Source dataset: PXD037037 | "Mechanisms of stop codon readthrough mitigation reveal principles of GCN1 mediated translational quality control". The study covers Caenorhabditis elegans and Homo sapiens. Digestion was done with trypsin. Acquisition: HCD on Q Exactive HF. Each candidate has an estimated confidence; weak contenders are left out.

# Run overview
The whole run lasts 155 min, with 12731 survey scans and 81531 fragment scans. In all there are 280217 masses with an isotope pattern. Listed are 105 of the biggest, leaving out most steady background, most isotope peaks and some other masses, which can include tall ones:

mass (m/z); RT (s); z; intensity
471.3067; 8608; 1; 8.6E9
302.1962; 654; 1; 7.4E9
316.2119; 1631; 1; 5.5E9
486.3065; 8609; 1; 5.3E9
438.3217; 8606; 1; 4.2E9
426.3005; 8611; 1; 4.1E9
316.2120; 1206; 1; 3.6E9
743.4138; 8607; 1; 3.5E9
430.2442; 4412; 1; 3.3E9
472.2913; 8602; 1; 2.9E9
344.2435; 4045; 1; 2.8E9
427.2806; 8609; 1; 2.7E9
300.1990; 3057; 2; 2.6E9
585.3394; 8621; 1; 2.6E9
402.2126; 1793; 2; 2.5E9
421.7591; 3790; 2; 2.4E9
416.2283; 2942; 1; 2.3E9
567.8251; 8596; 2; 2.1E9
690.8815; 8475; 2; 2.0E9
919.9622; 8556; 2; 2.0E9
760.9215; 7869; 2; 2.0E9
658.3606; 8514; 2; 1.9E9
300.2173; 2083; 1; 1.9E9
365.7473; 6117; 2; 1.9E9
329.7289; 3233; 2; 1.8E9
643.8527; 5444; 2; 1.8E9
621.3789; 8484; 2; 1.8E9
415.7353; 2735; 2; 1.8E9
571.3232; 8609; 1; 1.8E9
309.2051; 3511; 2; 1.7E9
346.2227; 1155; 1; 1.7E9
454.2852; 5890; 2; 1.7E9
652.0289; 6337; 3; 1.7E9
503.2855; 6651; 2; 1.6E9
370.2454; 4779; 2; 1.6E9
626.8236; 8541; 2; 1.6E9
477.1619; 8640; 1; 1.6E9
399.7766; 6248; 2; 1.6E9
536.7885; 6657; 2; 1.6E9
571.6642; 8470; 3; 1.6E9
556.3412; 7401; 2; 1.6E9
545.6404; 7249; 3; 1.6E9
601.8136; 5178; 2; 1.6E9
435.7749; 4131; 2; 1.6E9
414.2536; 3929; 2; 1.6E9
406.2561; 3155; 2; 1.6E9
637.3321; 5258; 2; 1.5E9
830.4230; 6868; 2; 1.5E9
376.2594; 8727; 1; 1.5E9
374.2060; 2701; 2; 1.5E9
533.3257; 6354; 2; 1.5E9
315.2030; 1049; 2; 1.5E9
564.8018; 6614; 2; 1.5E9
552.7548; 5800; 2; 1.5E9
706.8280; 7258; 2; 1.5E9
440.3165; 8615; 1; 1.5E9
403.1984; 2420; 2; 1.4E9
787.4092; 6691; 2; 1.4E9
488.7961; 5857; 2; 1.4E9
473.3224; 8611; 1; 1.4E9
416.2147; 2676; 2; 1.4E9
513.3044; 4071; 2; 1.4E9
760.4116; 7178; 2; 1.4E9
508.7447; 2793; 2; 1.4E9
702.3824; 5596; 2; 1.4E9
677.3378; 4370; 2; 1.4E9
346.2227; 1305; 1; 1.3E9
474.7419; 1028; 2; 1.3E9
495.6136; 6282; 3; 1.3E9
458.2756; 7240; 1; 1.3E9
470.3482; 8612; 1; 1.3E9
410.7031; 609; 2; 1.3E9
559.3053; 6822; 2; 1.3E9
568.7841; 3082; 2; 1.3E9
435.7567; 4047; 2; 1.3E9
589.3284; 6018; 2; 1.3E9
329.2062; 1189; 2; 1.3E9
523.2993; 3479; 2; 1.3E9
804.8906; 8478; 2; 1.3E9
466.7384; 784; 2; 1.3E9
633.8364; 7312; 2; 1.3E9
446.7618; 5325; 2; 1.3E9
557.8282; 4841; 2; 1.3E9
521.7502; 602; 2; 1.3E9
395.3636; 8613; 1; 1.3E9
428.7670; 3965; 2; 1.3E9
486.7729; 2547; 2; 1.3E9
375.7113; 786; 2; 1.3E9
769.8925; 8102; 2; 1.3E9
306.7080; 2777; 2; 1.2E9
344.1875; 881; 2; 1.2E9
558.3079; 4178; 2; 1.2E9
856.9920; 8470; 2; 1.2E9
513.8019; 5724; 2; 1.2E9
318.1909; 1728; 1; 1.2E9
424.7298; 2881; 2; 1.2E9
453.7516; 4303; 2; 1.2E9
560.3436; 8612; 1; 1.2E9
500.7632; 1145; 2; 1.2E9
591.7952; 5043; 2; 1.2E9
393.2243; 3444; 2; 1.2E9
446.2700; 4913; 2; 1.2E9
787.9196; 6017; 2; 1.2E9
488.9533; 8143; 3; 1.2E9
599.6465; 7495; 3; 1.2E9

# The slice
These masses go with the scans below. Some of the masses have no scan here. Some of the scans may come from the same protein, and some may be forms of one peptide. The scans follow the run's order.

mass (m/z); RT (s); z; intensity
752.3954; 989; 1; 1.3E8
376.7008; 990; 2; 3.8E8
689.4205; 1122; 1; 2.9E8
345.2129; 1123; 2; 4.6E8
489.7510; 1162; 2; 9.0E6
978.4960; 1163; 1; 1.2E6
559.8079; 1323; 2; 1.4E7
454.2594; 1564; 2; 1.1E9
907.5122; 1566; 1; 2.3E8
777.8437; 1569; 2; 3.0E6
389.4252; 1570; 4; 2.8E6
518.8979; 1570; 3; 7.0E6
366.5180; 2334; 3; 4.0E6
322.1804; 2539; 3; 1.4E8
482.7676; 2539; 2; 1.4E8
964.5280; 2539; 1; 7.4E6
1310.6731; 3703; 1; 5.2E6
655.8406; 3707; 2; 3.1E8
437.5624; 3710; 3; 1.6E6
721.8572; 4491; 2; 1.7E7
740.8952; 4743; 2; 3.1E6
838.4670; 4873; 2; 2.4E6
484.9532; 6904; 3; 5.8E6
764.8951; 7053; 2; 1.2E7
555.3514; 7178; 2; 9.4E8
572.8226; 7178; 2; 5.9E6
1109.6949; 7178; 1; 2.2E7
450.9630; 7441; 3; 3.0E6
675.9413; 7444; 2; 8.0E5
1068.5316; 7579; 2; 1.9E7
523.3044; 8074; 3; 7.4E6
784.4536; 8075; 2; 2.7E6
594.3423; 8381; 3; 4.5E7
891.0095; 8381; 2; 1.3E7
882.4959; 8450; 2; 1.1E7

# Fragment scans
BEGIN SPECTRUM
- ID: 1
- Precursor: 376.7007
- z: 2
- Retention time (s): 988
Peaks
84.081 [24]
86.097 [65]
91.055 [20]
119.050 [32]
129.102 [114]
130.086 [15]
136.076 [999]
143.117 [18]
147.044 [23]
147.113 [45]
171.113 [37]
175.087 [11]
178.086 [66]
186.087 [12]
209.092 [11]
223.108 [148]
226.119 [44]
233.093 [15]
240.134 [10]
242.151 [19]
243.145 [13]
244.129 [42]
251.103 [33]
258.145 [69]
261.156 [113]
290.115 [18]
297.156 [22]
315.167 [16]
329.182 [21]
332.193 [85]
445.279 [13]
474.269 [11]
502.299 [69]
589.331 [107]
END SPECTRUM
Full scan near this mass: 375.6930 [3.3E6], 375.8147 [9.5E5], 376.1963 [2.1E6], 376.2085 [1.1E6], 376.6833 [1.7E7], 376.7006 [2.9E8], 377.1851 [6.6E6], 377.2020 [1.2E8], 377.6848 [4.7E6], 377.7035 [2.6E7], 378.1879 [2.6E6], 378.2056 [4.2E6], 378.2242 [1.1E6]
Peptide candidates:
- YSGLANK | confident, 99%
Protein: Large ribosomal subunit protein eL28 (rpl-28, Q21930)
Fragment ions: 147.113 y1; 261.156 y2; 332.193 y3; 445.279 y4; 502.299 y5; 589.331 y6; 251.103 b2; 129.102 y1-H2O; 130.086 y1-NH3; 243.145 y2-H2O; 244.129 y2-NH3; 315.167 y3-NH3; 233.093 b2-H2O; 290.115 b3-H2O; 223.108 a2; 143.117 int GL-CO; 171.113 int GL; 186.087 int AN; 240.134 int SGL-H2O; 242.151 int GLA; 258.145 int SGL; 329.182 int SGLA; 84.081 imm(K-NH3); 86.097 imm(L/I); 136.076 imm(Y)

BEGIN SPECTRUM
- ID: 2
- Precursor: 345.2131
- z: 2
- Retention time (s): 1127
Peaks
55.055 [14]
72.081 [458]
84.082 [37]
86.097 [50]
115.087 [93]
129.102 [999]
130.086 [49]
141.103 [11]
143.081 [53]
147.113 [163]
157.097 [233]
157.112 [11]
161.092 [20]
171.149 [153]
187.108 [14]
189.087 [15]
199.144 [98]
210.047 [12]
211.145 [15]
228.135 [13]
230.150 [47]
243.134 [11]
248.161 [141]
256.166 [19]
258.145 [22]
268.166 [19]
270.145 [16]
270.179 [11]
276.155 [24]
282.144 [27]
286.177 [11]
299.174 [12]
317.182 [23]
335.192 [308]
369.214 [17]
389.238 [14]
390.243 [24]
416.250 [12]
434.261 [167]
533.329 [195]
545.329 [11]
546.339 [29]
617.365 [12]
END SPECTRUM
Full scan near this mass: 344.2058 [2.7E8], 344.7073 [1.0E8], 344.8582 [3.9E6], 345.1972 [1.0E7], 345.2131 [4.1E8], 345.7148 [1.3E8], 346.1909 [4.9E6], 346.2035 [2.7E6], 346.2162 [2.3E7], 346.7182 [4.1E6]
Peptide candidates:
- GVVVSTK | confident, 98%
Protein: Large ribosomal subunit protein eL28 (rpl-28, Q21930)
Fragment ions: 147.113 y1; 248.161 y2; 335.192 y3; 434.261 y4; 533.329 y5; 157.097 b2; 256.166 b3; 130.086 y1-NH3; 230.150 y2-H2O; 317.182 y3-H2O; 416.250 y4-H2O; 129.102 a2; 161.092 int ST-CO; 171.149 int VV-CO; 187.108 int VS; 189.087 int ST; 199.144 int VV; 268.166 int VVS-H2O; 286.177 int VVS; 72.081 imm(V); 84.082 imm(K-NH3)

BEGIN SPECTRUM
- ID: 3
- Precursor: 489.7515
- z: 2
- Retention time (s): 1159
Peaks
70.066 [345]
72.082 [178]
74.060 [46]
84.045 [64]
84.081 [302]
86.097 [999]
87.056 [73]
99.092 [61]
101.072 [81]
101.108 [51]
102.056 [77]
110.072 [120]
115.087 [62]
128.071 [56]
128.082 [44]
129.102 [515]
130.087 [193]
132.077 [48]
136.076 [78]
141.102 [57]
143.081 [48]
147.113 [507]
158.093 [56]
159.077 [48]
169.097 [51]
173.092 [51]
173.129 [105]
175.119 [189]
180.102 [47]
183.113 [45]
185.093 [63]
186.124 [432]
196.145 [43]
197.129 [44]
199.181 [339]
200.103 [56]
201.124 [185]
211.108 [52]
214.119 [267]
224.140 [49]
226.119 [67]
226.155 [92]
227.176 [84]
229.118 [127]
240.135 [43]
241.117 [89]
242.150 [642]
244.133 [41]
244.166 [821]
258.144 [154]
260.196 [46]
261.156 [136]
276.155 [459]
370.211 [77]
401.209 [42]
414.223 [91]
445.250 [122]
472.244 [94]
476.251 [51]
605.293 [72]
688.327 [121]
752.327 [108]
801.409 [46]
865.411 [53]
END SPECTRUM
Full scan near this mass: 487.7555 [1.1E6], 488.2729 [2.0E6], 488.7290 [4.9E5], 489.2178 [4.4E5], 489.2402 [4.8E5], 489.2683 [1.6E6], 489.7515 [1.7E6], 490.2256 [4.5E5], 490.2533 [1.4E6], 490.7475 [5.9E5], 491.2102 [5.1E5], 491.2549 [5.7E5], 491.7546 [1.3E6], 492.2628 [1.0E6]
Peptide candidates:
- ILM[+15.9949]ENTNK | confident, 99%
Protein: Glutathione S-transferase kappa 1 (gstk-1, Q09652)
Fragment ions: 147.113 y1; 261.156 y2; 476.251 y4; 605.293 y5; 752.327 y6; 865.411 y7; 227.176 b2; 129.102 y1-H2O; 130.087 y1-NH3; 244.133 y2-NH3; 688.327 y6-CH4SO; 801.409 y7-CH4SO; 199.181 a2; 74.060 imm(T); 84.045 imm(E-H2O); 84.081 imm(K-NH3); 86.097 imm(L/I); 87.056 imm(N); 101.108 imm(K); 102.056 imm(E)

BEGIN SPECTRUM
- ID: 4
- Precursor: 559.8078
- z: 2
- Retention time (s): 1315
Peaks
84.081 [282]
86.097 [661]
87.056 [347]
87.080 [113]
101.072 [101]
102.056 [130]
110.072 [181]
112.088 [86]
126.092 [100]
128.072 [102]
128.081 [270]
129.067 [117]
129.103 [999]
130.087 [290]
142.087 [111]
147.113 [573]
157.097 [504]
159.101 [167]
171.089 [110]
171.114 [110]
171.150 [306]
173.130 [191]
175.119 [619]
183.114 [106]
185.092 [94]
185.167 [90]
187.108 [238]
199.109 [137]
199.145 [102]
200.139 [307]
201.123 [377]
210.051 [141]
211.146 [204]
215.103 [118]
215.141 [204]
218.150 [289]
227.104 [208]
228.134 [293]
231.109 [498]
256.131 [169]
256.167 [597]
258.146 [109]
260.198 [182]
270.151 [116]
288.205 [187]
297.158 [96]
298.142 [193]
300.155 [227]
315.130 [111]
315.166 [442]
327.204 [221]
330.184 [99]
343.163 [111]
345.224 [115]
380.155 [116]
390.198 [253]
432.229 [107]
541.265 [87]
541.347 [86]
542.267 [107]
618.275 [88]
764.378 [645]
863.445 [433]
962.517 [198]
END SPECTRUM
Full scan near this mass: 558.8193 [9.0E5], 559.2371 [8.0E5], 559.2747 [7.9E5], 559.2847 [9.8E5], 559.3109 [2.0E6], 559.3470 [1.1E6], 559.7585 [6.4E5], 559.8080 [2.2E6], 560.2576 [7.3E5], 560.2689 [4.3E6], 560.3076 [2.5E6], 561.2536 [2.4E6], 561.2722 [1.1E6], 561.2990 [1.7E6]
Compared with scan 2, this peptide measures about 429.19 Da heavier. The peaks in common include that scan's b2, b3 and y1. Shifted by that mass: scan 2's y3 to 764.378 (y6 here), y4 to 863.445 (y7 here), y5 to 962.517 (y8 here).
Peptide candidates:
- GVVVSTK[+58.0055]NEK | likely, 70%
Protein: Large ribosomal subunit protein eL28 (rpl-28, Q21930), if the peptide is right
Fragment ions: 147.113 y1; 390.198 y3; 764.378 y6; 863.445 y7; 432.229 y7++; 962.517 y8; 157.097 b2; 256.167 b3; 130.087 y1-NH3; 258.146 y2-H2O; 129.103 a2; 84.081 imm(K-NH3); 87.056 imm(N); 102.056 imm(E)

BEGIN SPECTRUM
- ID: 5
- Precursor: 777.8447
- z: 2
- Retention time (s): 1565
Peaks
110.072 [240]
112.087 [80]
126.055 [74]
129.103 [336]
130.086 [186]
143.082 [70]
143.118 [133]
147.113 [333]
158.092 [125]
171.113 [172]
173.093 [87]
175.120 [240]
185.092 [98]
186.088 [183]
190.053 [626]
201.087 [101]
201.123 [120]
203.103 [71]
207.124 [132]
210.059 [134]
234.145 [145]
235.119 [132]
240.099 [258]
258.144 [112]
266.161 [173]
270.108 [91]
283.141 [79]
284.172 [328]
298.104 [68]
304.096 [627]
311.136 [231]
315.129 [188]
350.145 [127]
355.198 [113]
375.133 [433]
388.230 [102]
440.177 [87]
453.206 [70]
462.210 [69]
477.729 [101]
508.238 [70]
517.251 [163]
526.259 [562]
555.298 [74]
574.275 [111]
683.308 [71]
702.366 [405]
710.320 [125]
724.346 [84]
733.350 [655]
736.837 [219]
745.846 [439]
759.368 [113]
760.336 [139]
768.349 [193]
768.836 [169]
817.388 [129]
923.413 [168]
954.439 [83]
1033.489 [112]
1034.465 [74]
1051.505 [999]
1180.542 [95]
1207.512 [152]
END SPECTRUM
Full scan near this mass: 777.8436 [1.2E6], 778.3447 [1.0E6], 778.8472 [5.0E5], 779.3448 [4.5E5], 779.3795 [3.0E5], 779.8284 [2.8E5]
Peptide candidates:
- [+42.0106]-M[+15.9949]NAEPHDFRDHK | confident, 99%
Protein: HIG1 domain-containing protein (CELE_T20D3.6, O01257)
Fragment ions: 147.113 y1; 284.172 y2; 555.298 y4; 702.366 y5; 817.388 y6; 954.439 y7; 477.729 y7++; 1051.505 y8; 526.259 y8++; 1180.542 y9; 683.308 y11++; 190.053 b1; 304.096 b2; 375.133 b3; 129.103 y1-H2O; 130.086 y1-NH3; 266.161 y2-H2O; 1033.489 y8-H2O; 1034.465 y8-NH3; 517.251 y8-H2O++; 240.099 b2-CH4SO; 311.136 b3-CH4SO; 440.177 b4-CH4SO; 1207.512 b10-CH4SO; 768.836 prec-H2O++; 158.092 int NA-CO; 173.093 int AE-CO; 186.088 int NA; 201.087 int AE; 207.124 int PH-CO; 235.119 int PH; 315.129 int NAE; 350.145 int PHD; 110.072 imm(H); 112.087 imm(R-NH3)

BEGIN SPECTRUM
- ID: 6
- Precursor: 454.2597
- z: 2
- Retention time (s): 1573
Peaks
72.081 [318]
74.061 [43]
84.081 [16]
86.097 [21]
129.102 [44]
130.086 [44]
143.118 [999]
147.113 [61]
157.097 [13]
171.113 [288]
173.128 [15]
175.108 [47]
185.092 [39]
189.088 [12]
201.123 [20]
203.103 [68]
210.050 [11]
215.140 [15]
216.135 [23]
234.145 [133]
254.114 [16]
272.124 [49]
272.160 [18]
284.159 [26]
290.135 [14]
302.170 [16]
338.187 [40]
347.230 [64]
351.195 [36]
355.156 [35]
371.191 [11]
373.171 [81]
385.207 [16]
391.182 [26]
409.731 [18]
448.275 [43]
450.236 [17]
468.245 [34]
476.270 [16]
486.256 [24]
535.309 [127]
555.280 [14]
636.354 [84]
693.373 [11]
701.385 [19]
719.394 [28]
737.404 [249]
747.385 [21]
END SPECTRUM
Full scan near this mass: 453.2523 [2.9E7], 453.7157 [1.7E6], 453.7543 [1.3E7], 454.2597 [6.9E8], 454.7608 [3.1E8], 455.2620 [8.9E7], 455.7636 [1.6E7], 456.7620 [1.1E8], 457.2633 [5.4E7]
Peptide candidates:
- AVTTSTLSK | confident, 99%
Protein: Large ribosomal subunit protein eL28 (rpl-28, Q21930)
Fragment ions: 147.113 y1; 234.145 y2; 347.230 y3; 448.275 y4; 535.309 y5; 636.354 y6; 737.404 y7; 171.113 b2; 272.160 b3; 129.102 y1-H2O; 130.086 y1-NH3; 216.135 y2-H2O; 719.394 y7-H2O; 409.731 y8-H2O++; 143.118 a2; 173.128 int VT-CO; 175.108 int TT-CO; 185.092 int TT-H2O; 189.088 int TS; 201.123 int VT; 203.103 int TT; 215.140 int TL; 272.124 int TTS-H2O; 284.159 int VTT-H2O; 290.135 int TTS; 302.170 int VTT; 391.182 int TTST; 72.081 imm(V); 74.061 imm(T); 84.081 imm(K-NH3); 86.097 imm(L/I)

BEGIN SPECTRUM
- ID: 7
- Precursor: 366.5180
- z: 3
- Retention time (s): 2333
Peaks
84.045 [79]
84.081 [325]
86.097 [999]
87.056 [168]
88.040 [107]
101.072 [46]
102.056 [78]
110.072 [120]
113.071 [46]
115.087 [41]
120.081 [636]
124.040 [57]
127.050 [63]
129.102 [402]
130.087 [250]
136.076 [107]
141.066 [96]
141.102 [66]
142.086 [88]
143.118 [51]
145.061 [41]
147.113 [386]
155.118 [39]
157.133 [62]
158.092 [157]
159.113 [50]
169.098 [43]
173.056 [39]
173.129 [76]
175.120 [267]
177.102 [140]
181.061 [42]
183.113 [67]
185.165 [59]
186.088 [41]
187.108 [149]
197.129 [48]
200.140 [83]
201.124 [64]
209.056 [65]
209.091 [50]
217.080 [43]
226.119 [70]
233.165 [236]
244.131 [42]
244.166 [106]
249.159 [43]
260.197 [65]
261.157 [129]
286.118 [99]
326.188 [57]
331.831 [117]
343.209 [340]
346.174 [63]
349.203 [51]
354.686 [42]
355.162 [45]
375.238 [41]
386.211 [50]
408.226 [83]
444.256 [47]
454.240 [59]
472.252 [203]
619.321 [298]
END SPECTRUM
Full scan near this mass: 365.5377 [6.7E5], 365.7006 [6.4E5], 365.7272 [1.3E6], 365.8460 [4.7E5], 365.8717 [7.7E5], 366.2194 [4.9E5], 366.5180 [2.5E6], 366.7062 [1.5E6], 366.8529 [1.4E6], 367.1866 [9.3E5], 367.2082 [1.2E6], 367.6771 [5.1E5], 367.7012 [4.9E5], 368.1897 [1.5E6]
Peptide candidates:
- NAGFNK[+58.0055]FNK | likely, 70%
Protein: Large ribosomal subunit protein eL28 (rpl-28, Q21930), if the peptide is right
Fragment ions: 147.113 y1; 261.157 y2; 408.226 y3; 354.686 y5++; 186.088 b2; 129.102 y1-H2O; 130.087 y1-NH3; 244.131 y2-NH3; 346.174 y5-NH3++; 87.056 a1; 158.092 a2; 84.081 imm(K-NH3); 120.081 imm(F)

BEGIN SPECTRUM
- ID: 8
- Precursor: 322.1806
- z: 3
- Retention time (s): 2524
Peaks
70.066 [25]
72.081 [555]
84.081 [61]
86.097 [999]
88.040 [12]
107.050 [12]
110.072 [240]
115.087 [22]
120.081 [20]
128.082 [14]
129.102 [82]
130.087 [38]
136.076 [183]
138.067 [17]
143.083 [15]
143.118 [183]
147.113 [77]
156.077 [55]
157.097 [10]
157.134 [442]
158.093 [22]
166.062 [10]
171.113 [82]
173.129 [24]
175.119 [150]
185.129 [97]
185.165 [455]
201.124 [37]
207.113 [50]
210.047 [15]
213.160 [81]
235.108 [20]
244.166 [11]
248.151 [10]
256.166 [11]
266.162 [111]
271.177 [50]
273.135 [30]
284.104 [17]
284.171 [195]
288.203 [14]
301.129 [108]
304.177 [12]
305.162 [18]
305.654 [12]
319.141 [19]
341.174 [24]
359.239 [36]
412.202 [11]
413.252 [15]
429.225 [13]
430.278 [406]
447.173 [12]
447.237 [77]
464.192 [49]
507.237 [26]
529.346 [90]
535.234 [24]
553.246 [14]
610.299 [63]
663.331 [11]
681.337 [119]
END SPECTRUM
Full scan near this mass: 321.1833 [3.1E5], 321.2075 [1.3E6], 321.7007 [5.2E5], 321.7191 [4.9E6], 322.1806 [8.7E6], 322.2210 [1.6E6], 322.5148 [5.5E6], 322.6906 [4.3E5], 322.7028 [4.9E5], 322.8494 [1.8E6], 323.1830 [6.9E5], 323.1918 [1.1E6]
Peptide candidates:
- ALVAYYHK | confident, 99%
Protein: Small ribosomal subunit protein uS9 (rps-16, Q22054)
Fragment ions: 147.113 y1; 284.171 y2; 447.237 y3; 610.299 y4; 305.654 y4++; 681.337 y5; 341.174 y5++; 185.129 b2; 129.102 y1-H2O; 130.087 y1-NH3; 266.162 y2-H2O; 429.225 y3-H2O; 157.134 a2; 143.118 int VA-CO; 171.113 int VA; 185.165 int LV-CO; 207.113 int AY-CO; 213.160 int LV; 235.108 int AY; 273.135 int YH-CO; 301.129 int YH; 464.192 int YYH; 535.234 int AYYH; 72.081 imm(V); 84.081 imm(K-NH3); 86.097 imm(L/I); 110.072 imm(H); 136.076 imm(Y)

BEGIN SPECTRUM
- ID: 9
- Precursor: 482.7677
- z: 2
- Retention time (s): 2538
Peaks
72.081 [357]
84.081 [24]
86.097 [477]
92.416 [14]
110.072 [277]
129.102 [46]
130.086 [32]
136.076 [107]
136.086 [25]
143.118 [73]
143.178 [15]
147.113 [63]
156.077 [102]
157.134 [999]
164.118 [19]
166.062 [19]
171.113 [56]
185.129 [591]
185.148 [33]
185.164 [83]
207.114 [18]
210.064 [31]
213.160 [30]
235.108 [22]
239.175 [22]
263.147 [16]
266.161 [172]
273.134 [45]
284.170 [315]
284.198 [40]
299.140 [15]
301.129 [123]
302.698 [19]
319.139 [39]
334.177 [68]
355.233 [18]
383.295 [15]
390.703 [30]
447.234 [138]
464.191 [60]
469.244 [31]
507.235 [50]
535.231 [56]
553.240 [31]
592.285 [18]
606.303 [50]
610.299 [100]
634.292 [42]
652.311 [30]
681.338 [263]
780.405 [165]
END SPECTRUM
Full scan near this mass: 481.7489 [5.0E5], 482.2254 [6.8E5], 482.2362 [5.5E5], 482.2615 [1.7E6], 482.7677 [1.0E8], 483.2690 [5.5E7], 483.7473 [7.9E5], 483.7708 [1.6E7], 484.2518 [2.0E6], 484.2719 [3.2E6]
The same neutral mass as scan 8, at another charge and at about the same time. The peaks in common include scan 8's b2, y1, y2, y3, y4 and y5.
Peptide candidates:
- ALVAYYHK | confident, 99%
Protein: Small ribosomal subunit protein uS9 (rps-16, Q22054)
Fragment ions: 147.113 y1; 284.170 y2; 447.234 y3; 610.299 y4; 681.338 y5; 780.405 y6; 390.703 y6++; 185.129 b2; 284.198 b3; 355.233 b4; 129.102 y1-H2O; 130.086 y1-NH3; 266.161 y2-H2O; 592.285 y4-H2O; 157.134 a2; 143.118 int VA-CO; 171.113 int VA; 185.164 int LV-CO; 207.114 int AY-CO; 213.160 int LV; 235.108 int AY; 273.134 int YH-CO; 301.129 int YH; 334.177 int VAY; 464.191 int YYH; 535.231 int AYYH; 72.081 imm(V); 84.081 imm(K-NH3); 86.097 imm(L/I); 110.072 imm(H); 136.076 imm(Y)

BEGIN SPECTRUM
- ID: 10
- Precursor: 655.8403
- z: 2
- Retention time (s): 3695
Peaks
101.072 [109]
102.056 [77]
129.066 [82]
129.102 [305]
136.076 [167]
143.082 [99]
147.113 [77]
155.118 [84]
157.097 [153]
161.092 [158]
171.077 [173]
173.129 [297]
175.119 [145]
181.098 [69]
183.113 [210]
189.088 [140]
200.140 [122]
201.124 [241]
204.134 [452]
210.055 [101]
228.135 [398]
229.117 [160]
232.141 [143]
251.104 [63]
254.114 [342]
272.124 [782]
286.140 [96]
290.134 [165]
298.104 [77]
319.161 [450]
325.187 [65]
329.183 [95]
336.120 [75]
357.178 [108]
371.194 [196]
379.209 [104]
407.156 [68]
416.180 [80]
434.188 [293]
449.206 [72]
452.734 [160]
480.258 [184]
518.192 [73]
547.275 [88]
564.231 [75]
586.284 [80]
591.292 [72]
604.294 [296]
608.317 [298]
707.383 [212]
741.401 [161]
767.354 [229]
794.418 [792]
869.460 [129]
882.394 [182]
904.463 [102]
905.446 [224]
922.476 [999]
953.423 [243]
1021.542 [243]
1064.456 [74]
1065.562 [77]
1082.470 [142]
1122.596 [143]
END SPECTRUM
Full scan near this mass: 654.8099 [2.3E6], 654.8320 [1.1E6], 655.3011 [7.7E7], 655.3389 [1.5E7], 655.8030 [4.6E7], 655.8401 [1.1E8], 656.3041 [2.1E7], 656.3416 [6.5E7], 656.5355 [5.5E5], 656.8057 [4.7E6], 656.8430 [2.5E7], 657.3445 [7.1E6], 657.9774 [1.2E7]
Peptide candidates:
- TSTVQSVQTFGR | confident, 99%
Protein: Small ribosomal subunit protein uS9 (rps-16, Q22054)
Fragment ions: 175.119 y1; 232.141 y2; 379.209 y3; 480.258 y4; 608.317 y5; 707.383 y6; 794.418 y7; 922.476 y8; 1021.542 y9; 1122.596 y10; 189.088 b2; 290.134 b3; 604.294 b6; 591.292 y5-NH3; 904.463 y8-H2O; 905.446 y8-NH3; 452.734 y8-H2O++; 171.077 b2-H2O; 272.124 b3-H2O; 371.194 b4-H2O; 586.284 b6-H2O; 161.092 a2; 173.129 int TV-CO; 183.113 int TV-H2O; 200.140 int VQ-CO; 201.124 int TV; 228.135 int VQ; 329.183 int TVQ; 101.072 imm(Q)

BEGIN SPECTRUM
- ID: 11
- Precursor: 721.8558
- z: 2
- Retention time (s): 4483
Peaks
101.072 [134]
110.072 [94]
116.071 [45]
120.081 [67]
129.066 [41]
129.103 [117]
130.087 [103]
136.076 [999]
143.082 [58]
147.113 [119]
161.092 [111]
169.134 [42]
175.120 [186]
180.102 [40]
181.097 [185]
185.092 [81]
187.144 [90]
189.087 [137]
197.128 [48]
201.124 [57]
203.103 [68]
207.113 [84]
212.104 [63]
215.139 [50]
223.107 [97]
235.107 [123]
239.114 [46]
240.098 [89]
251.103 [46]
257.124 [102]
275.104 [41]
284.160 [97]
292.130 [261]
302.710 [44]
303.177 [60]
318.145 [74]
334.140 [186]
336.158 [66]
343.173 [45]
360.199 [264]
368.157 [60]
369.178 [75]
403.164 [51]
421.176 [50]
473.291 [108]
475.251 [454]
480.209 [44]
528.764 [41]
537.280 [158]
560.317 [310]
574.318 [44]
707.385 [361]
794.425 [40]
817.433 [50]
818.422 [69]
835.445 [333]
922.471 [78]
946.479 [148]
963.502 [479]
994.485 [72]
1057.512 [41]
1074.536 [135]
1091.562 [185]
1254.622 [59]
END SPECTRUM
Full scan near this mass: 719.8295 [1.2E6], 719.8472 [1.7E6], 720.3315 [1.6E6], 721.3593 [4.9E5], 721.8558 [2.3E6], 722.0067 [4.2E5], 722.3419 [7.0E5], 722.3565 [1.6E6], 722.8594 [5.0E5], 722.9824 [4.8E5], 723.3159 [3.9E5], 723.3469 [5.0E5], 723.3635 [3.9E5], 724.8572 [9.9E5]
Peptide candidates:
- MTSTVQSVQTFGR isolated at M+1 | possible, 50%
Protein: Small ribosomal subunit protein uS9 (rps-16, Q22054), if the peptide is right
Fragment ions: 175.120 y1; 707.385 y6; 794.425 y7; 922.471 y8; 421.176 b4; 403.164 b4-H2O; 292.130 a3; 101.072 imm(Q); 120.081 imm(F)

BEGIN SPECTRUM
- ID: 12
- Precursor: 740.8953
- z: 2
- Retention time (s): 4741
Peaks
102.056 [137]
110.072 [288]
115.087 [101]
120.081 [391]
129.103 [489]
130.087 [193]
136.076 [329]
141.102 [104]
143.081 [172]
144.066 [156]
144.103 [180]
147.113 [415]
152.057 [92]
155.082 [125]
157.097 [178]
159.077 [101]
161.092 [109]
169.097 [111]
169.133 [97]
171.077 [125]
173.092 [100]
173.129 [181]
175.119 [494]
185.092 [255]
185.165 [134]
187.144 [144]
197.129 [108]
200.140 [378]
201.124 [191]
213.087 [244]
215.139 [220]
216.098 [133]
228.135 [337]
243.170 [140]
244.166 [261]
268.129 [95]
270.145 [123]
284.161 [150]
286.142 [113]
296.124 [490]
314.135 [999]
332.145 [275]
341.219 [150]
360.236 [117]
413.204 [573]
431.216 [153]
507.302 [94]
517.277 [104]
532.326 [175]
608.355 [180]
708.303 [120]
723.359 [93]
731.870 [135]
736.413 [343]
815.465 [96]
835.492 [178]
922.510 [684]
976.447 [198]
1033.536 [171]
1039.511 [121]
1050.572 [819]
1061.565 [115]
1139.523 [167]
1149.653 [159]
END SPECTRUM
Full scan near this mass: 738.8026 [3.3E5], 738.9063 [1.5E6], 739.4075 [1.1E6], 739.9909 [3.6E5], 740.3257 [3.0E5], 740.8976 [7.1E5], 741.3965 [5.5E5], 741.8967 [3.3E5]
Peptide candidates:
- [+42.0106]-TSTVQSVQTFGRK | confident, 99%
Protein: Small ribosomal subunit protein uS9 (rps-16, Q22054)
Fragment ions: 147.113 y1; 360.236 y3; 507.302 y4; 608.355 y5; 736.413 y6; 835.492 y7; 922.510 y8; 1050.572 y9; 1149.653 y10; 144.066 b1; 332.145 b3; 431.216 b4; 129.103 y1-H2O; 130.087 y1-NH3; 1033.536 y9-NH3; 517.277 y9-NH3++; 213.087 b2-H2O; 314.135 b3-H2O; 413.204 b4-H2O; 173.129 int TV-CO; 200.140 int VQ-CO; 201.124 int TV; 216.098 int QS; 228.135 int VQ; 120.081 imm(F)

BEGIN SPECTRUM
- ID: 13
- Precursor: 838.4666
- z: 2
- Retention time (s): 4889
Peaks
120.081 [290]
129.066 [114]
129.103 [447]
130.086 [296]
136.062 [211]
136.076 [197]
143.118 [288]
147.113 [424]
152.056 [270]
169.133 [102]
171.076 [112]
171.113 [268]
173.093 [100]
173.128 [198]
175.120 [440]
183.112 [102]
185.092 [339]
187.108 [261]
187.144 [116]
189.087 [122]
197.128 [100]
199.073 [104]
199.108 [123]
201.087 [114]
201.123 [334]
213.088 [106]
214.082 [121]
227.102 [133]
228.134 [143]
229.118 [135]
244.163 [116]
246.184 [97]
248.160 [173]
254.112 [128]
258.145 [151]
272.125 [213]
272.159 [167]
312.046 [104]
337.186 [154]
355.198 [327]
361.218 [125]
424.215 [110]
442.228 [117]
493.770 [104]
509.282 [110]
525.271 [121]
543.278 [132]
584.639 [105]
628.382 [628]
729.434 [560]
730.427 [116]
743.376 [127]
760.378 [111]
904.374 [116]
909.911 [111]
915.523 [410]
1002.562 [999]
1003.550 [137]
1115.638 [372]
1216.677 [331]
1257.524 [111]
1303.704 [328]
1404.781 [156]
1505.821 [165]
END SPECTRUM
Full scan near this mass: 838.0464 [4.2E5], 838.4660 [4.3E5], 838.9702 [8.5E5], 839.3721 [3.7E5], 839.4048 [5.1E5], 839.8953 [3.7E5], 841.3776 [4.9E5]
Relative to scan 6, this peptide measures about 768.41 Da heavier. Shared peaks include scan 6's b2 and b3. Moved by the same mass: scan 6's y1 to 915.523 (y8 here), y2 to 1002.562 (y9 here), y3 to 1115.638 (y10 here), y4 to 1216.677 (y11 here), y5 to 1303.704 (y12 here).
Peptide candidates:
- AVTTSTLSK[+58.0055]TPVASVR | likely, 75%
Protein: Large ribosomal subunit protein eL28 (rpl-28, Q21930), if the peptide is right
Fragment ions: 175.120 y1; 361.218 y3; 628.382 y6; 729.434 y7; 915.523 y8; 1002.562 y9; 1115.638 y10; 1216.677 y11; 1303.704 y12; 1404.781 y13; 1505.821 y14; 171.113 b2; 272.159 b3; 355.198 b4-H2O; 442.228 b5-H2O; 543.278 b6-H2O; 143.118 a2; 244.163 a3; 169.133 int PV-CO; 171.076 int TS-H2O; 173.128 int VT-CO; 183.112 int VT-H2O; 187.108 int SV; 189.087 int TS; 197.128 int PV; 199.108 int TP; 201.123 int VT; 258.145 int VAS

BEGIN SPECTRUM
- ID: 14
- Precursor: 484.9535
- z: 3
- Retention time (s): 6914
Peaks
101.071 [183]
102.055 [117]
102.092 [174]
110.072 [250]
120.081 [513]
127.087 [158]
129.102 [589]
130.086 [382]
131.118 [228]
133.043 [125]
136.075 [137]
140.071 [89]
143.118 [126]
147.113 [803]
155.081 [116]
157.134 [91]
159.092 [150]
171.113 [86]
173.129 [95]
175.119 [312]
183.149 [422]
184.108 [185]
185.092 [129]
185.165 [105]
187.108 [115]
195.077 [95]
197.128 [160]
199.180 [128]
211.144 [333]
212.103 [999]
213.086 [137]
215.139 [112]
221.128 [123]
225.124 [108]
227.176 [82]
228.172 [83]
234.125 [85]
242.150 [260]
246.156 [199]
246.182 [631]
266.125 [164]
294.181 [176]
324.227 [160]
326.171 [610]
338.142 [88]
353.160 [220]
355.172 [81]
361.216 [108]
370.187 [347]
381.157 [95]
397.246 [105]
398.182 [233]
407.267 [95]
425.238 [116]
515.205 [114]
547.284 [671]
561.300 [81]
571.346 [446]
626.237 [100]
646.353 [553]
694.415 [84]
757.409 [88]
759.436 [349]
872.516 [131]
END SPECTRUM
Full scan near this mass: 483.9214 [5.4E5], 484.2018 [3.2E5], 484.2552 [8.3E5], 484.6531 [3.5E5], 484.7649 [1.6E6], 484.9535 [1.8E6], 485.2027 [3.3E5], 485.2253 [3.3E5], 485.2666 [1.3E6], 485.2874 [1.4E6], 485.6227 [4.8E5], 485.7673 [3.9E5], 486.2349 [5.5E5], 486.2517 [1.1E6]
Peptide candidates:
- LQEPLLLVGK[+58.0055]ER | likely, 70%
Protein: Small ribosomal subunit protein uS9 (rps-16, Q22054), if the peptide is right
Fragment ions: 175.119 y1; 547.284 y4; 646.353 y5; 759.436 y6; 872.516 y7; 242.150 b2; 694.415 b6; 225.124 b2-NH3; 101.071 imm(Q); 102.055 imm(E)

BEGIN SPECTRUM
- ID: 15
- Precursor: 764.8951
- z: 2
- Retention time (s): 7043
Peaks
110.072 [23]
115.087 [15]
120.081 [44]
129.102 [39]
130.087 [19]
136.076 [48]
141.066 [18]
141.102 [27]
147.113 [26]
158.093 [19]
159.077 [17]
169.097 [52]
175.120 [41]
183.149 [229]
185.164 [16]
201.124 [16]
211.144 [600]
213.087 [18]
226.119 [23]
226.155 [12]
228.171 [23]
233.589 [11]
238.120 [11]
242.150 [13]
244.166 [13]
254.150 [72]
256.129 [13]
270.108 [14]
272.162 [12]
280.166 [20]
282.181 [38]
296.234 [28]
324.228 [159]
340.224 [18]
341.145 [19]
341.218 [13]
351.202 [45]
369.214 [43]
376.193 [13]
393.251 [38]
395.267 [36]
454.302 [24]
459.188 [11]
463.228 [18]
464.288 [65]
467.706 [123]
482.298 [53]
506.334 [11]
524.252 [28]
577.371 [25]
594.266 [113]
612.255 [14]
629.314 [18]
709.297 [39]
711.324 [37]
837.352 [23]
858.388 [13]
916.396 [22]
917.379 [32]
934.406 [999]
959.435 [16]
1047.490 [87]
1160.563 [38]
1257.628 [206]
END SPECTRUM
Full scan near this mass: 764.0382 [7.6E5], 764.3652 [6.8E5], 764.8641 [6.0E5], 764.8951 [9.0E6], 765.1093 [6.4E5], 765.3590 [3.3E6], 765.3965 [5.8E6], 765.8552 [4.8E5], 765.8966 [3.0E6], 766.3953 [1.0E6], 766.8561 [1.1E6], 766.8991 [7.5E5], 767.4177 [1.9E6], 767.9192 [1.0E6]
Peptide candidates:
- ASIPLIPQDMSGGSR | confident, 99%
Protein: HIG1 domain-containing protein (CELE_T20D3.6, O01257)
Fragment ions: 175.120 y1; 376.193 y4; 463.228 y5; 594.266 y6; 709.297 y7; 837.352 y8; 934.406 y9; 467.706 y9++; 1047.490 y10; 524.252 y10++; 1160.563 y11; 1257.628 y12; 629.314 y12++; 159.077 b2; 272.162 b3; 369.214 b4; 482.298 b5; 158.093 y1-NH3; 916.396 y9-H2O; 917.379 y9-NH3; 459.188 y9-NH3++; 141.066 b2-H2O; 254.150 b3-H2O; 351.202 b4-H2O; 464.288 b5-H2O; 577.371 b6-H2O; 244.166 a3; 341.218 a4; 454.302 a5; 183.149 int IP-CO; 201.124 int SI; 211.144 int IP; 226.119 int PQ; 324.228 int IPL; 341.145 int PQD

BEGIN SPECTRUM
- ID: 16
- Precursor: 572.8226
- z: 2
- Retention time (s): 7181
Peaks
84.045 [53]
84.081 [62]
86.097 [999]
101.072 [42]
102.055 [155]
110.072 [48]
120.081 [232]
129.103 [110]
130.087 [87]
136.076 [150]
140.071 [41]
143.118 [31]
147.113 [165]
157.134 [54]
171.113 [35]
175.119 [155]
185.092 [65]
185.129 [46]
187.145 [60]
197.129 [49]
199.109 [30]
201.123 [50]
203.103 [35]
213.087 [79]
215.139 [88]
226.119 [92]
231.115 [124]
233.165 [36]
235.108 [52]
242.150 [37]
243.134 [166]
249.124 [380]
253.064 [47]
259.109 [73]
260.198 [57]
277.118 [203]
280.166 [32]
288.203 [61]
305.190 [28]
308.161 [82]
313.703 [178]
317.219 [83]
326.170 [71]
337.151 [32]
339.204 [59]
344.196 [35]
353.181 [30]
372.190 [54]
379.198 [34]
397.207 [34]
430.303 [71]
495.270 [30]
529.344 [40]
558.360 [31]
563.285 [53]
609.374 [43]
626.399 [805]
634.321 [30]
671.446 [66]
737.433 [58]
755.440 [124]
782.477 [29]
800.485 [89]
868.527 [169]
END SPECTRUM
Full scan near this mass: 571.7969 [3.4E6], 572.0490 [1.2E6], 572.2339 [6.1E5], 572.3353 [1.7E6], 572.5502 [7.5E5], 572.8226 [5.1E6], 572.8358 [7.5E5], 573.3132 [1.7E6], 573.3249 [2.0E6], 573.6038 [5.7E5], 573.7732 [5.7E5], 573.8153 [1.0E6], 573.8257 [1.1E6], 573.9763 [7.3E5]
Peptide candidates:
- EFLEPQILR | confident, 99%
Protein: Small ribosomal subunit protein uS9 (rps-16, Q22054)
Fragment ions: 175.119 y1; 288.203 y2; 529.344 y4; 626.399 y5; 313.703 y5++; 755.440 y6; 868.527 y7; 277.118 b2; 609.374 y5-NH3; 305.190 y5-NH3++; 737.433 y6-H2O; 259.109 b2-H2O; 372.190 b3-H2O; 102.055 a1; 249.124 a2; 215.139 int LE-CO; 226.119 int PQ; 242.150 int QI; 243.134 int LE; 339.204 int PQI; 84.045 imm(E-H2O); 86.097 imm(L/I); 101.072 imm(Q); 120.081 imm(F)

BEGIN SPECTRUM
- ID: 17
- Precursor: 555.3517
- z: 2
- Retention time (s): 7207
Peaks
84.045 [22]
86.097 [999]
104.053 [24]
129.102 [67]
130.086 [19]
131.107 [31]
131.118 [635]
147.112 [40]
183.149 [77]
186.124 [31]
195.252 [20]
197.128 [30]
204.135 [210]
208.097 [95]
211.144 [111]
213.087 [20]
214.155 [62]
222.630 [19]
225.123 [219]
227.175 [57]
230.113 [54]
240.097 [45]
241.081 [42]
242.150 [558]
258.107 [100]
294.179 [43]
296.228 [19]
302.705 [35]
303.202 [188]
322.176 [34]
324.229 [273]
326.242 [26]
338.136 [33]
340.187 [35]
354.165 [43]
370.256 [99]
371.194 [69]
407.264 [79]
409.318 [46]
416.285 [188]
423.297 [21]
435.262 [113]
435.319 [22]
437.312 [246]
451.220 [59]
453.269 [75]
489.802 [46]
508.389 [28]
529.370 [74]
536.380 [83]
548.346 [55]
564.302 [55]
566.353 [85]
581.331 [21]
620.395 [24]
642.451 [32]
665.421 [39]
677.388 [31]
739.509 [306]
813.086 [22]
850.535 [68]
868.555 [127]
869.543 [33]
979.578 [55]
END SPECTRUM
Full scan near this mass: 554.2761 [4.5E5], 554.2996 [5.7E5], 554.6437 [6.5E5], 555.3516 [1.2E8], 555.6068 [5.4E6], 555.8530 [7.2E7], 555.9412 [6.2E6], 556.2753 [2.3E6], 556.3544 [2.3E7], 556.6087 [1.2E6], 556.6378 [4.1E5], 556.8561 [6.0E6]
Peptide candidates:
- LQEPLLLVGK | confident, 99%
Protein: Small ribosomal subunit protein uS9 (rps-16, Q22054)
Fragment ions: 147.112 y1; 204.135 y2; 303.202 y3; 416.285 y4; 529.370 y5; 642.451 y6; 739.509 y7; 370.256 y7++; 868.555 y8; 242.150 b2; 371.194 b3; 581.331 b5; 129.102 y1-H2O; 130.086 y1-NH3; 186.124 y2-H2O; 850.535 y8-H2O; 979.578 y9-NH3; 489.802 y9-H2O++; 225.123 b2-NH3; 354.165 b3-NH3; 451.220 b4-NH3; 564.302 b5-NH3; 677.388 b6-NH3; 214.155 a2; 183.149 int PL-CO; 211.144 int PL; 227.175 int LL; 230.113 int QE-CO; 240.097 int QE-H2O; 258.107 int QE; 322.176 int EPL-H2O; 324.229 int PLL; 326.242 int LLV; 340.187 int EPL; 437.312 int PLLL; 453.269 int EPLL; 536.380 int PLLLV; 84.045 imm(E-H2O); 86.097 imm(L/I)

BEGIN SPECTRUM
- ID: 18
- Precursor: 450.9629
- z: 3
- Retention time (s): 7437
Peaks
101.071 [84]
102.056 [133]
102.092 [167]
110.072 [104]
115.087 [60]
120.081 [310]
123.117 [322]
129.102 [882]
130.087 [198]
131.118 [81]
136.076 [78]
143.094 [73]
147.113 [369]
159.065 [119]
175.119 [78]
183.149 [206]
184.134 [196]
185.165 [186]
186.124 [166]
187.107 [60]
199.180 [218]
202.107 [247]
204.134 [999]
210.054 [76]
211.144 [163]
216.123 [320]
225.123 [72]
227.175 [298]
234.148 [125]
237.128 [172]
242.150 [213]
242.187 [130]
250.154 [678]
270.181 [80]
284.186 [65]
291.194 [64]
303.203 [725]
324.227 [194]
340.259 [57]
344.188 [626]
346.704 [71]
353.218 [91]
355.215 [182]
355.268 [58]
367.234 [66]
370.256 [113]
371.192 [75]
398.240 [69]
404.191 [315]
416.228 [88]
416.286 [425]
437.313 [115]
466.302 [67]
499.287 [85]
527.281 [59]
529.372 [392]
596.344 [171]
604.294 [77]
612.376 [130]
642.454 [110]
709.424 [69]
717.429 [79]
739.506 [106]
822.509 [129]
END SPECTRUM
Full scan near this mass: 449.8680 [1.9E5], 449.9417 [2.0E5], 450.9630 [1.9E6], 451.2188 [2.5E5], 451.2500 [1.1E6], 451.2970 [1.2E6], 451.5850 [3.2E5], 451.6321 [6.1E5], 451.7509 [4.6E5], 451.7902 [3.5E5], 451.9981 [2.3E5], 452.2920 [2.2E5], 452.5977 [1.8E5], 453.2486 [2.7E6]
Against scan 17, the neutral mass is about 241.18 Da heavier. The peaks in common include scan 17's y1, y2, y3, y4, y5, y6, y7 and y7++. Moved by the same mass: that scan's b3 to 612.376 (b5 here), b5 to 822.509 (b7 here).
Peptide candidates:
- IKLQEPLLLVGK | confident, 99%
Protein: Small ribosomal subunit protein uS9 (rps-16, Q22054)
Fragment ions: 147.113 y1; 204.134 y2; 303.203 y3; 416.286 y4; 529.372 y5; 642.454 y6; 739.506 y7; 370.256 y7++; 242.187 b2; 355.268 b3; 612.376 b5; 709.424 b6; 355.215 b6++; 822.509 b7; 129.102 y1-H2O; 130.087 y1-NH3; 186.124 y2-H2O; 187.107 y2-NH3; 466.302 b4-NH3; 346.704 b6-NH3++; 270.181 int LVG; 324.227 int PLL; 340.259 int LLL; 371.192 int LQE; 437.313 int PLLL; 499.287 int KLQE; 101.071 imm(Q); 102.056 imm(E)

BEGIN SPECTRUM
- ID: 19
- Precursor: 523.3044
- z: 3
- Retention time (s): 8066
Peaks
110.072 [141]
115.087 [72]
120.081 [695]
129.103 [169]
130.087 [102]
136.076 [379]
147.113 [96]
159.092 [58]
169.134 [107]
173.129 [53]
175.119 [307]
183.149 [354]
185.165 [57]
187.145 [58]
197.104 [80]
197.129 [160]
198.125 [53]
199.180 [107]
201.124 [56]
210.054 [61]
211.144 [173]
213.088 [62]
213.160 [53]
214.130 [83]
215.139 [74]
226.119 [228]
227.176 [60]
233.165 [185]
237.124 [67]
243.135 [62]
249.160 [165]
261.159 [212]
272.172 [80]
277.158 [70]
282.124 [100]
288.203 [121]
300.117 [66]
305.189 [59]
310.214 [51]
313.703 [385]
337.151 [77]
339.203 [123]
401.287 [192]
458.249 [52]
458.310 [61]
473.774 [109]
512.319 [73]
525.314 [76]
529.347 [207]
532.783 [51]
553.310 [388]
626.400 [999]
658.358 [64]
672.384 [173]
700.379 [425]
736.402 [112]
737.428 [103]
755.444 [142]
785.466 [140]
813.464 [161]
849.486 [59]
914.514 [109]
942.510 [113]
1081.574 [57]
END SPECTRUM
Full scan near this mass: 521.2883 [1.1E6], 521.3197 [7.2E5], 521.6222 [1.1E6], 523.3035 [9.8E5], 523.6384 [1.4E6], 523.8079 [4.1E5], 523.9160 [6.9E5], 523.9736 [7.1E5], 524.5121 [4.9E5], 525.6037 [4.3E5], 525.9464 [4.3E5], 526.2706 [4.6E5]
Compared with scan 16, the neutral mass is about 423.26 Da heavier. Shared peaks include scan 16's y1, y2, y4, y5, y5++ and y6. Moved by the same mass: that scan's b2 to 700.379 (b6 here).
Peptide candidates:
- GRPLEFLEPQILR | confident, 99%
Protein: Small ribosomal subunit protein uS9 (rps-16, Q22054)
Fragment ions: 175.119 y1; 288.203 y2; 401.287 y3; 529.347 y4; 626.400 y5; 313.703 y5++; 755.444 y6; 214.130 b2; 553.310 b5; 277.158 b5++; 700.379 b6; 813.464 b7; 942.510 b8; 512.319 y4-NH3; 305.189 y5-NH3++; 737.428 y6-H2O; 197.104 b2-NH3; 525.314 a5; 672.384 a6; 785.466 a7; 914.514 a8; 183.149 int PL-CO; 198.125 int PQ-CO; 199.180 int IL-CO; 211.144 int PL; 215.139 int LE-CO; 226.119 int PQ; 227.176 int IL; 233.165 int FL-CO; 243.135 int LE; 261.159 int FL; 339.203 int PQI; 120.081 imm(F)

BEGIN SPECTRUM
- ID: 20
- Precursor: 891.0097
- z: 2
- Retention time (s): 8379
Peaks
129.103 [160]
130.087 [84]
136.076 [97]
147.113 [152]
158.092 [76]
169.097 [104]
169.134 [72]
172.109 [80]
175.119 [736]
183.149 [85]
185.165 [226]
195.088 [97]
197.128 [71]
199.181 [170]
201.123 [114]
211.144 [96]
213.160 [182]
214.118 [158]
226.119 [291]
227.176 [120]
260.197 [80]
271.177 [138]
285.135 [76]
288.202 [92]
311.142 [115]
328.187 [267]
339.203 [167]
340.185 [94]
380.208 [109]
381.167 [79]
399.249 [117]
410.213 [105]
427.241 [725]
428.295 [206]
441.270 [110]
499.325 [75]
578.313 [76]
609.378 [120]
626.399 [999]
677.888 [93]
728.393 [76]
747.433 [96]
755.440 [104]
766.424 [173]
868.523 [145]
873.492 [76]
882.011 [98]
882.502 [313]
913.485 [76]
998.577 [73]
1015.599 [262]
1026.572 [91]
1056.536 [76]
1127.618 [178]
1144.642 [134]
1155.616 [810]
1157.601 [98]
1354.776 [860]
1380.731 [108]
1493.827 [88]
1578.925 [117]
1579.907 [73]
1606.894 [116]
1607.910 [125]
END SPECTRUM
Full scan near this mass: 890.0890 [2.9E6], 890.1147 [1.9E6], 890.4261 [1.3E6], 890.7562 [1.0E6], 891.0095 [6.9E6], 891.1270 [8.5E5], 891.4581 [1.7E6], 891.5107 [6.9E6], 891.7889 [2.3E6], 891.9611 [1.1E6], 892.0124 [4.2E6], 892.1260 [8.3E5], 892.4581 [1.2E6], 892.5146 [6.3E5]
Relative to scan 19, the neutral mass is about 213.11 Da heavier. Recurring here: scan 19's y1, y2, y5 and y6. Moved by the same mass: scan 19's b2 to 427.241 (b4 here), b5 to 766.424 (b7 here), b6 to 913.485 (b8 here), b7 to 1026.572 (b9 here), b8 to 1155.616 (b10 here).
Peptide candidates:
- VNGRPLEFLEPQILR | confident, 99%
Protein: Small ribosomal subunit protein uS9 (rps-16, Q22054)
Fragment ions: 175.119 y1; 288.202 y2; 626.399 y5; 755.440 y6; 868.523 y7; 1015.599 y8; 1144.642 y9; 1354.776 y11; 677.888 y11++; 214.118 b2; 427.241 b4; 766.424 b7; 913.485 b8; 1026.572 b9; 1155.616 b10; 578.313 b10++; 1380.731 b12; 1493.827 b13; 1606.894 b14; 158.092 y1-NH3; 271.177 y2-NH3; 609.378 y5-NH3; 998.577 y8-NH3; 1127.618 y9-NH3; 747.433 y12-NH3++; 410.213 b4-NH3; 399.249 a4; 882.011 prec-H2O++; 882.502 prec-NH3++; 183.149 int PL-CO; 199.181 int IL-CO; 211.144 int PL; 226.119 int PQ; 227.176 int IL; 339.203 int PQI; 340.185 int PLE; 1607.910 b14 isotope
Further peaks fit a co-eluting peptide: IVDILQSQGEITAM[+15.9949]TGDGVNDAPALK/3 at m/z 891.45, with 147.113 y1; 213.160 b2; 260.197 y2; 328.187 b3; 441.270 b4; 499.325 y5; 728.393 y7; 1056.536 y11

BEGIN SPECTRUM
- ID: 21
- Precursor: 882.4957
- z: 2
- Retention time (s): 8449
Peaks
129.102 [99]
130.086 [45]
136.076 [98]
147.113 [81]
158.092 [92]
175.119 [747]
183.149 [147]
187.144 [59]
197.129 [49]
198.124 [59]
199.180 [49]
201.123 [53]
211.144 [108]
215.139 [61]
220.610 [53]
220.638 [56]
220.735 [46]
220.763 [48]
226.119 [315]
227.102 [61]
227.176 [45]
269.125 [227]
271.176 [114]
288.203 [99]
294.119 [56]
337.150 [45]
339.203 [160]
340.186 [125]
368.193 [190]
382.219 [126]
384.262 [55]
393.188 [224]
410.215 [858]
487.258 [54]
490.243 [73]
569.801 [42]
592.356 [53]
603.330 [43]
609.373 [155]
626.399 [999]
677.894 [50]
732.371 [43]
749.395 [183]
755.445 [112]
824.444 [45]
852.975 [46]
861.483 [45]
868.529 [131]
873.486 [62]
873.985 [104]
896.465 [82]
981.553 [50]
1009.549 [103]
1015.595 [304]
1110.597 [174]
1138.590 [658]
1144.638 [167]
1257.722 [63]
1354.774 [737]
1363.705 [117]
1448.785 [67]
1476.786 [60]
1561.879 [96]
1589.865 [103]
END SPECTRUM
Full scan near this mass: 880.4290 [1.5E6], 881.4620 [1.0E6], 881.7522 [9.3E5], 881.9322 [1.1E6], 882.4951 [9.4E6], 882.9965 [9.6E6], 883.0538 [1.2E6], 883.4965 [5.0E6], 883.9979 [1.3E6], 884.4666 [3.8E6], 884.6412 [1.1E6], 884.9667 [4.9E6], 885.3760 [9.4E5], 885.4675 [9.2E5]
Against scan 20, the neutral mass is about 17.03 Da lighter. Recurring here: scan 20's y2, y5, y6, y7, y8, y9, y11 and y11++. Moved by the same mass: scan 20's b4 to 410.215, b7 to 749.395, b8 to 896.465, b9 to 1009.549, b10 to 1138.590.
Peptide candidates:
- VN[-17.0265]GRPLEFLEPQILR | likely, 70%
Protein: Small ribosomal subunit protein uS9 (rps-16, Q22054), if the peptide is right
Fragment ions: 175.119 y1; 288.203 y2; 626.399 y5; 755.445 y6; 868.529 y7; 1015.595 y8; 1144.638 y9; 1257.722 y10; 1354.774 y11; 677.894 y11++; 410.215 b4; 749.395 b7; 896.465 b8; 1009.549 b9; 1138.590 b10; 569.801 b10++; 1363.705 b12; 1476.786 b13; 1589.865 b14; 158.092 y1-NH3; 271.176 y2-NH3; 384.262 y3-NH3; 609.373 y5-NH3; 824.444 y14-NH3++; 393.188 b4-NH3; 490.243 b5-NH3; 603.330 b6-NH3; 732.371 b7-NH3; 226.119 a3; 382.219 a4; 981.553 a9; 1110.597 a10; 1448.785 a13; 1561.879 a14; 873.486 prec-H2O++; 873.985 prec-NH3++; 183.149 int PL-CO; 199.180 int IL-CO; 211.144 int PL; 227.102 int EP; 227.176 int IL; 339.203 int PQI; 340.186 int PLE; 487.258 int PLEF

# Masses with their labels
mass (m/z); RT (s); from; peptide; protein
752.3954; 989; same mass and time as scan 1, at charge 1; YSGLANK; rpl-28
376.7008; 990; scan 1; YSGLANK; rpl-28
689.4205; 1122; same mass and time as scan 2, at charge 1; GVVVSTK; rpl-28
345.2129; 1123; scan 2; GVVVSTK; rpl-28
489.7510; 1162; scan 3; ILM[+15.9949]ENTNK; gstk-1
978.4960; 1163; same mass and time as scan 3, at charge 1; ILM[+15.9949]ENTNK; gstk-1
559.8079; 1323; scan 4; GVVVSTK[+58.0055]NEK (uncertain); rpl-28, if the peptide is right
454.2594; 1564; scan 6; AVTTSTLSK; rpl-28
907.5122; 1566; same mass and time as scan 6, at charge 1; AVTTSTLSK; rpl-28
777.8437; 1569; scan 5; [+42.0106]-M[+15.9949]NAEPHDFRDHK; HIG1 domain-containing protein (O01257)
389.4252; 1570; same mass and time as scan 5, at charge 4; [+42.0106]-M[+15.9949]NAEPHDFRDHK; HIG1 domain-containing protein (O01257)
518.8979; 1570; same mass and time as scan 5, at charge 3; [+42.0106]-M[+15.9949]NAEPHDFRDHK; HIG1 domain-containing protein (O01257)
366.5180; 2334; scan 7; NAGFNK[+58.0055]FNK (uncertain); rpl-28, if the peptide is right
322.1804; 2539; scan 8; ALVAYYHK; rps-16
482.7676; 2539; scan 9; ALVAYYHK; rps-16
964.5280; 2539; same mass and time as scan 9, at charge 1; ALVAYYHK; rps-16
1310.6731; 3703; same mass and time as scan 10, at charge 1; TSTVQSVQTFGR; rps-16
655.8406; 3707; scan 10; TSTVQSVQTFGR; rps-16
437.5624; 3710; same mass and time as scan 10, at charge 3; TSTVQSVQTFGR; rps-16
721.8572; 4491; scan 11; MTSTVQSVQTFGR isolated at M+1 (uncertain); rps-16, if the peptide is right
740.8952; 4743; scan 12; [+42.0106]-TSTVQSVQTFGRK; rps-16
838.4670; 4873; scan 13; AVTTSTLSK[+58.0055]TPVASVR (uncertain); rpl-28, if the peptide is right
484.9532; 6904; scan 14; LQEPLLLVGK[+58.0055]ER (uncertain); rps-16, if the peptide is right
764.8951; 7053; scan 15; ASIPLIPQDMSGGSR; HIG1 domain-containing protein (O01257)
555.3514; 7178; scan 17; LQEPLLLVGK; rps-16
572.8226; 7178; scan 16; EFLEPQILR; rps-16
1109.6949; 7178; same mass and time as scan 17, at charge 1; LQEPLLLVGK; rps-16
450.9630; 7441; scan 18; IKLQEPLLLVGK; rps-16
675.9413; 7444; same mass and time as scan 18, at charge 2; IKLQEPLLLVGK; rps-16
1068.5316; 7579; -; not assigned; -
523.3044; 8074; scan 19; GRPLEFLEPQILR; rps-16
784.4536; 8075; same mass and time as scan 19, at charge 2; GRPLEFLEPQILR; rps-16
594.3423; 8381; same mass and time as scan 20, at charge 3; VNGRPLEFLEPQILR; rps-16
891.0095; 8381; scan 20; VNGRPLEFLEPQILR; rps-16
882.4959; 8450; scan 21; VN[-17.0265]GRPLEFLEPQILR (uncertain); rps-16, if the peptide is right

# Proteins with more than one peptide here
- Scans 1, 2 and 6: 3 peptides of Large ribosomal subunit protein eL28 (rpl-28, Q21930). These scans cover residues 42-48, 59-65 and 74-82 of its 126 residues. Scans 4, 7 and 13 may belong here too.
- Scans 5 and 15: 2 peptides of HIG1 domain-containing protein (CELE_T20D3.6, O01257). These scans cover residues 1-12 and 26-40 of its 144 residues.
- Scans 8, 9, 10, 12, 16, 17, 18, 19 and 20: 8 peptides of Small ribosomal subunit protein uS9 (rps-16, Q22054). These scans cover residues 2-14, 32-58 and 89-96 of its 144 residues. Scans 11, 14 and 21 may belong here too.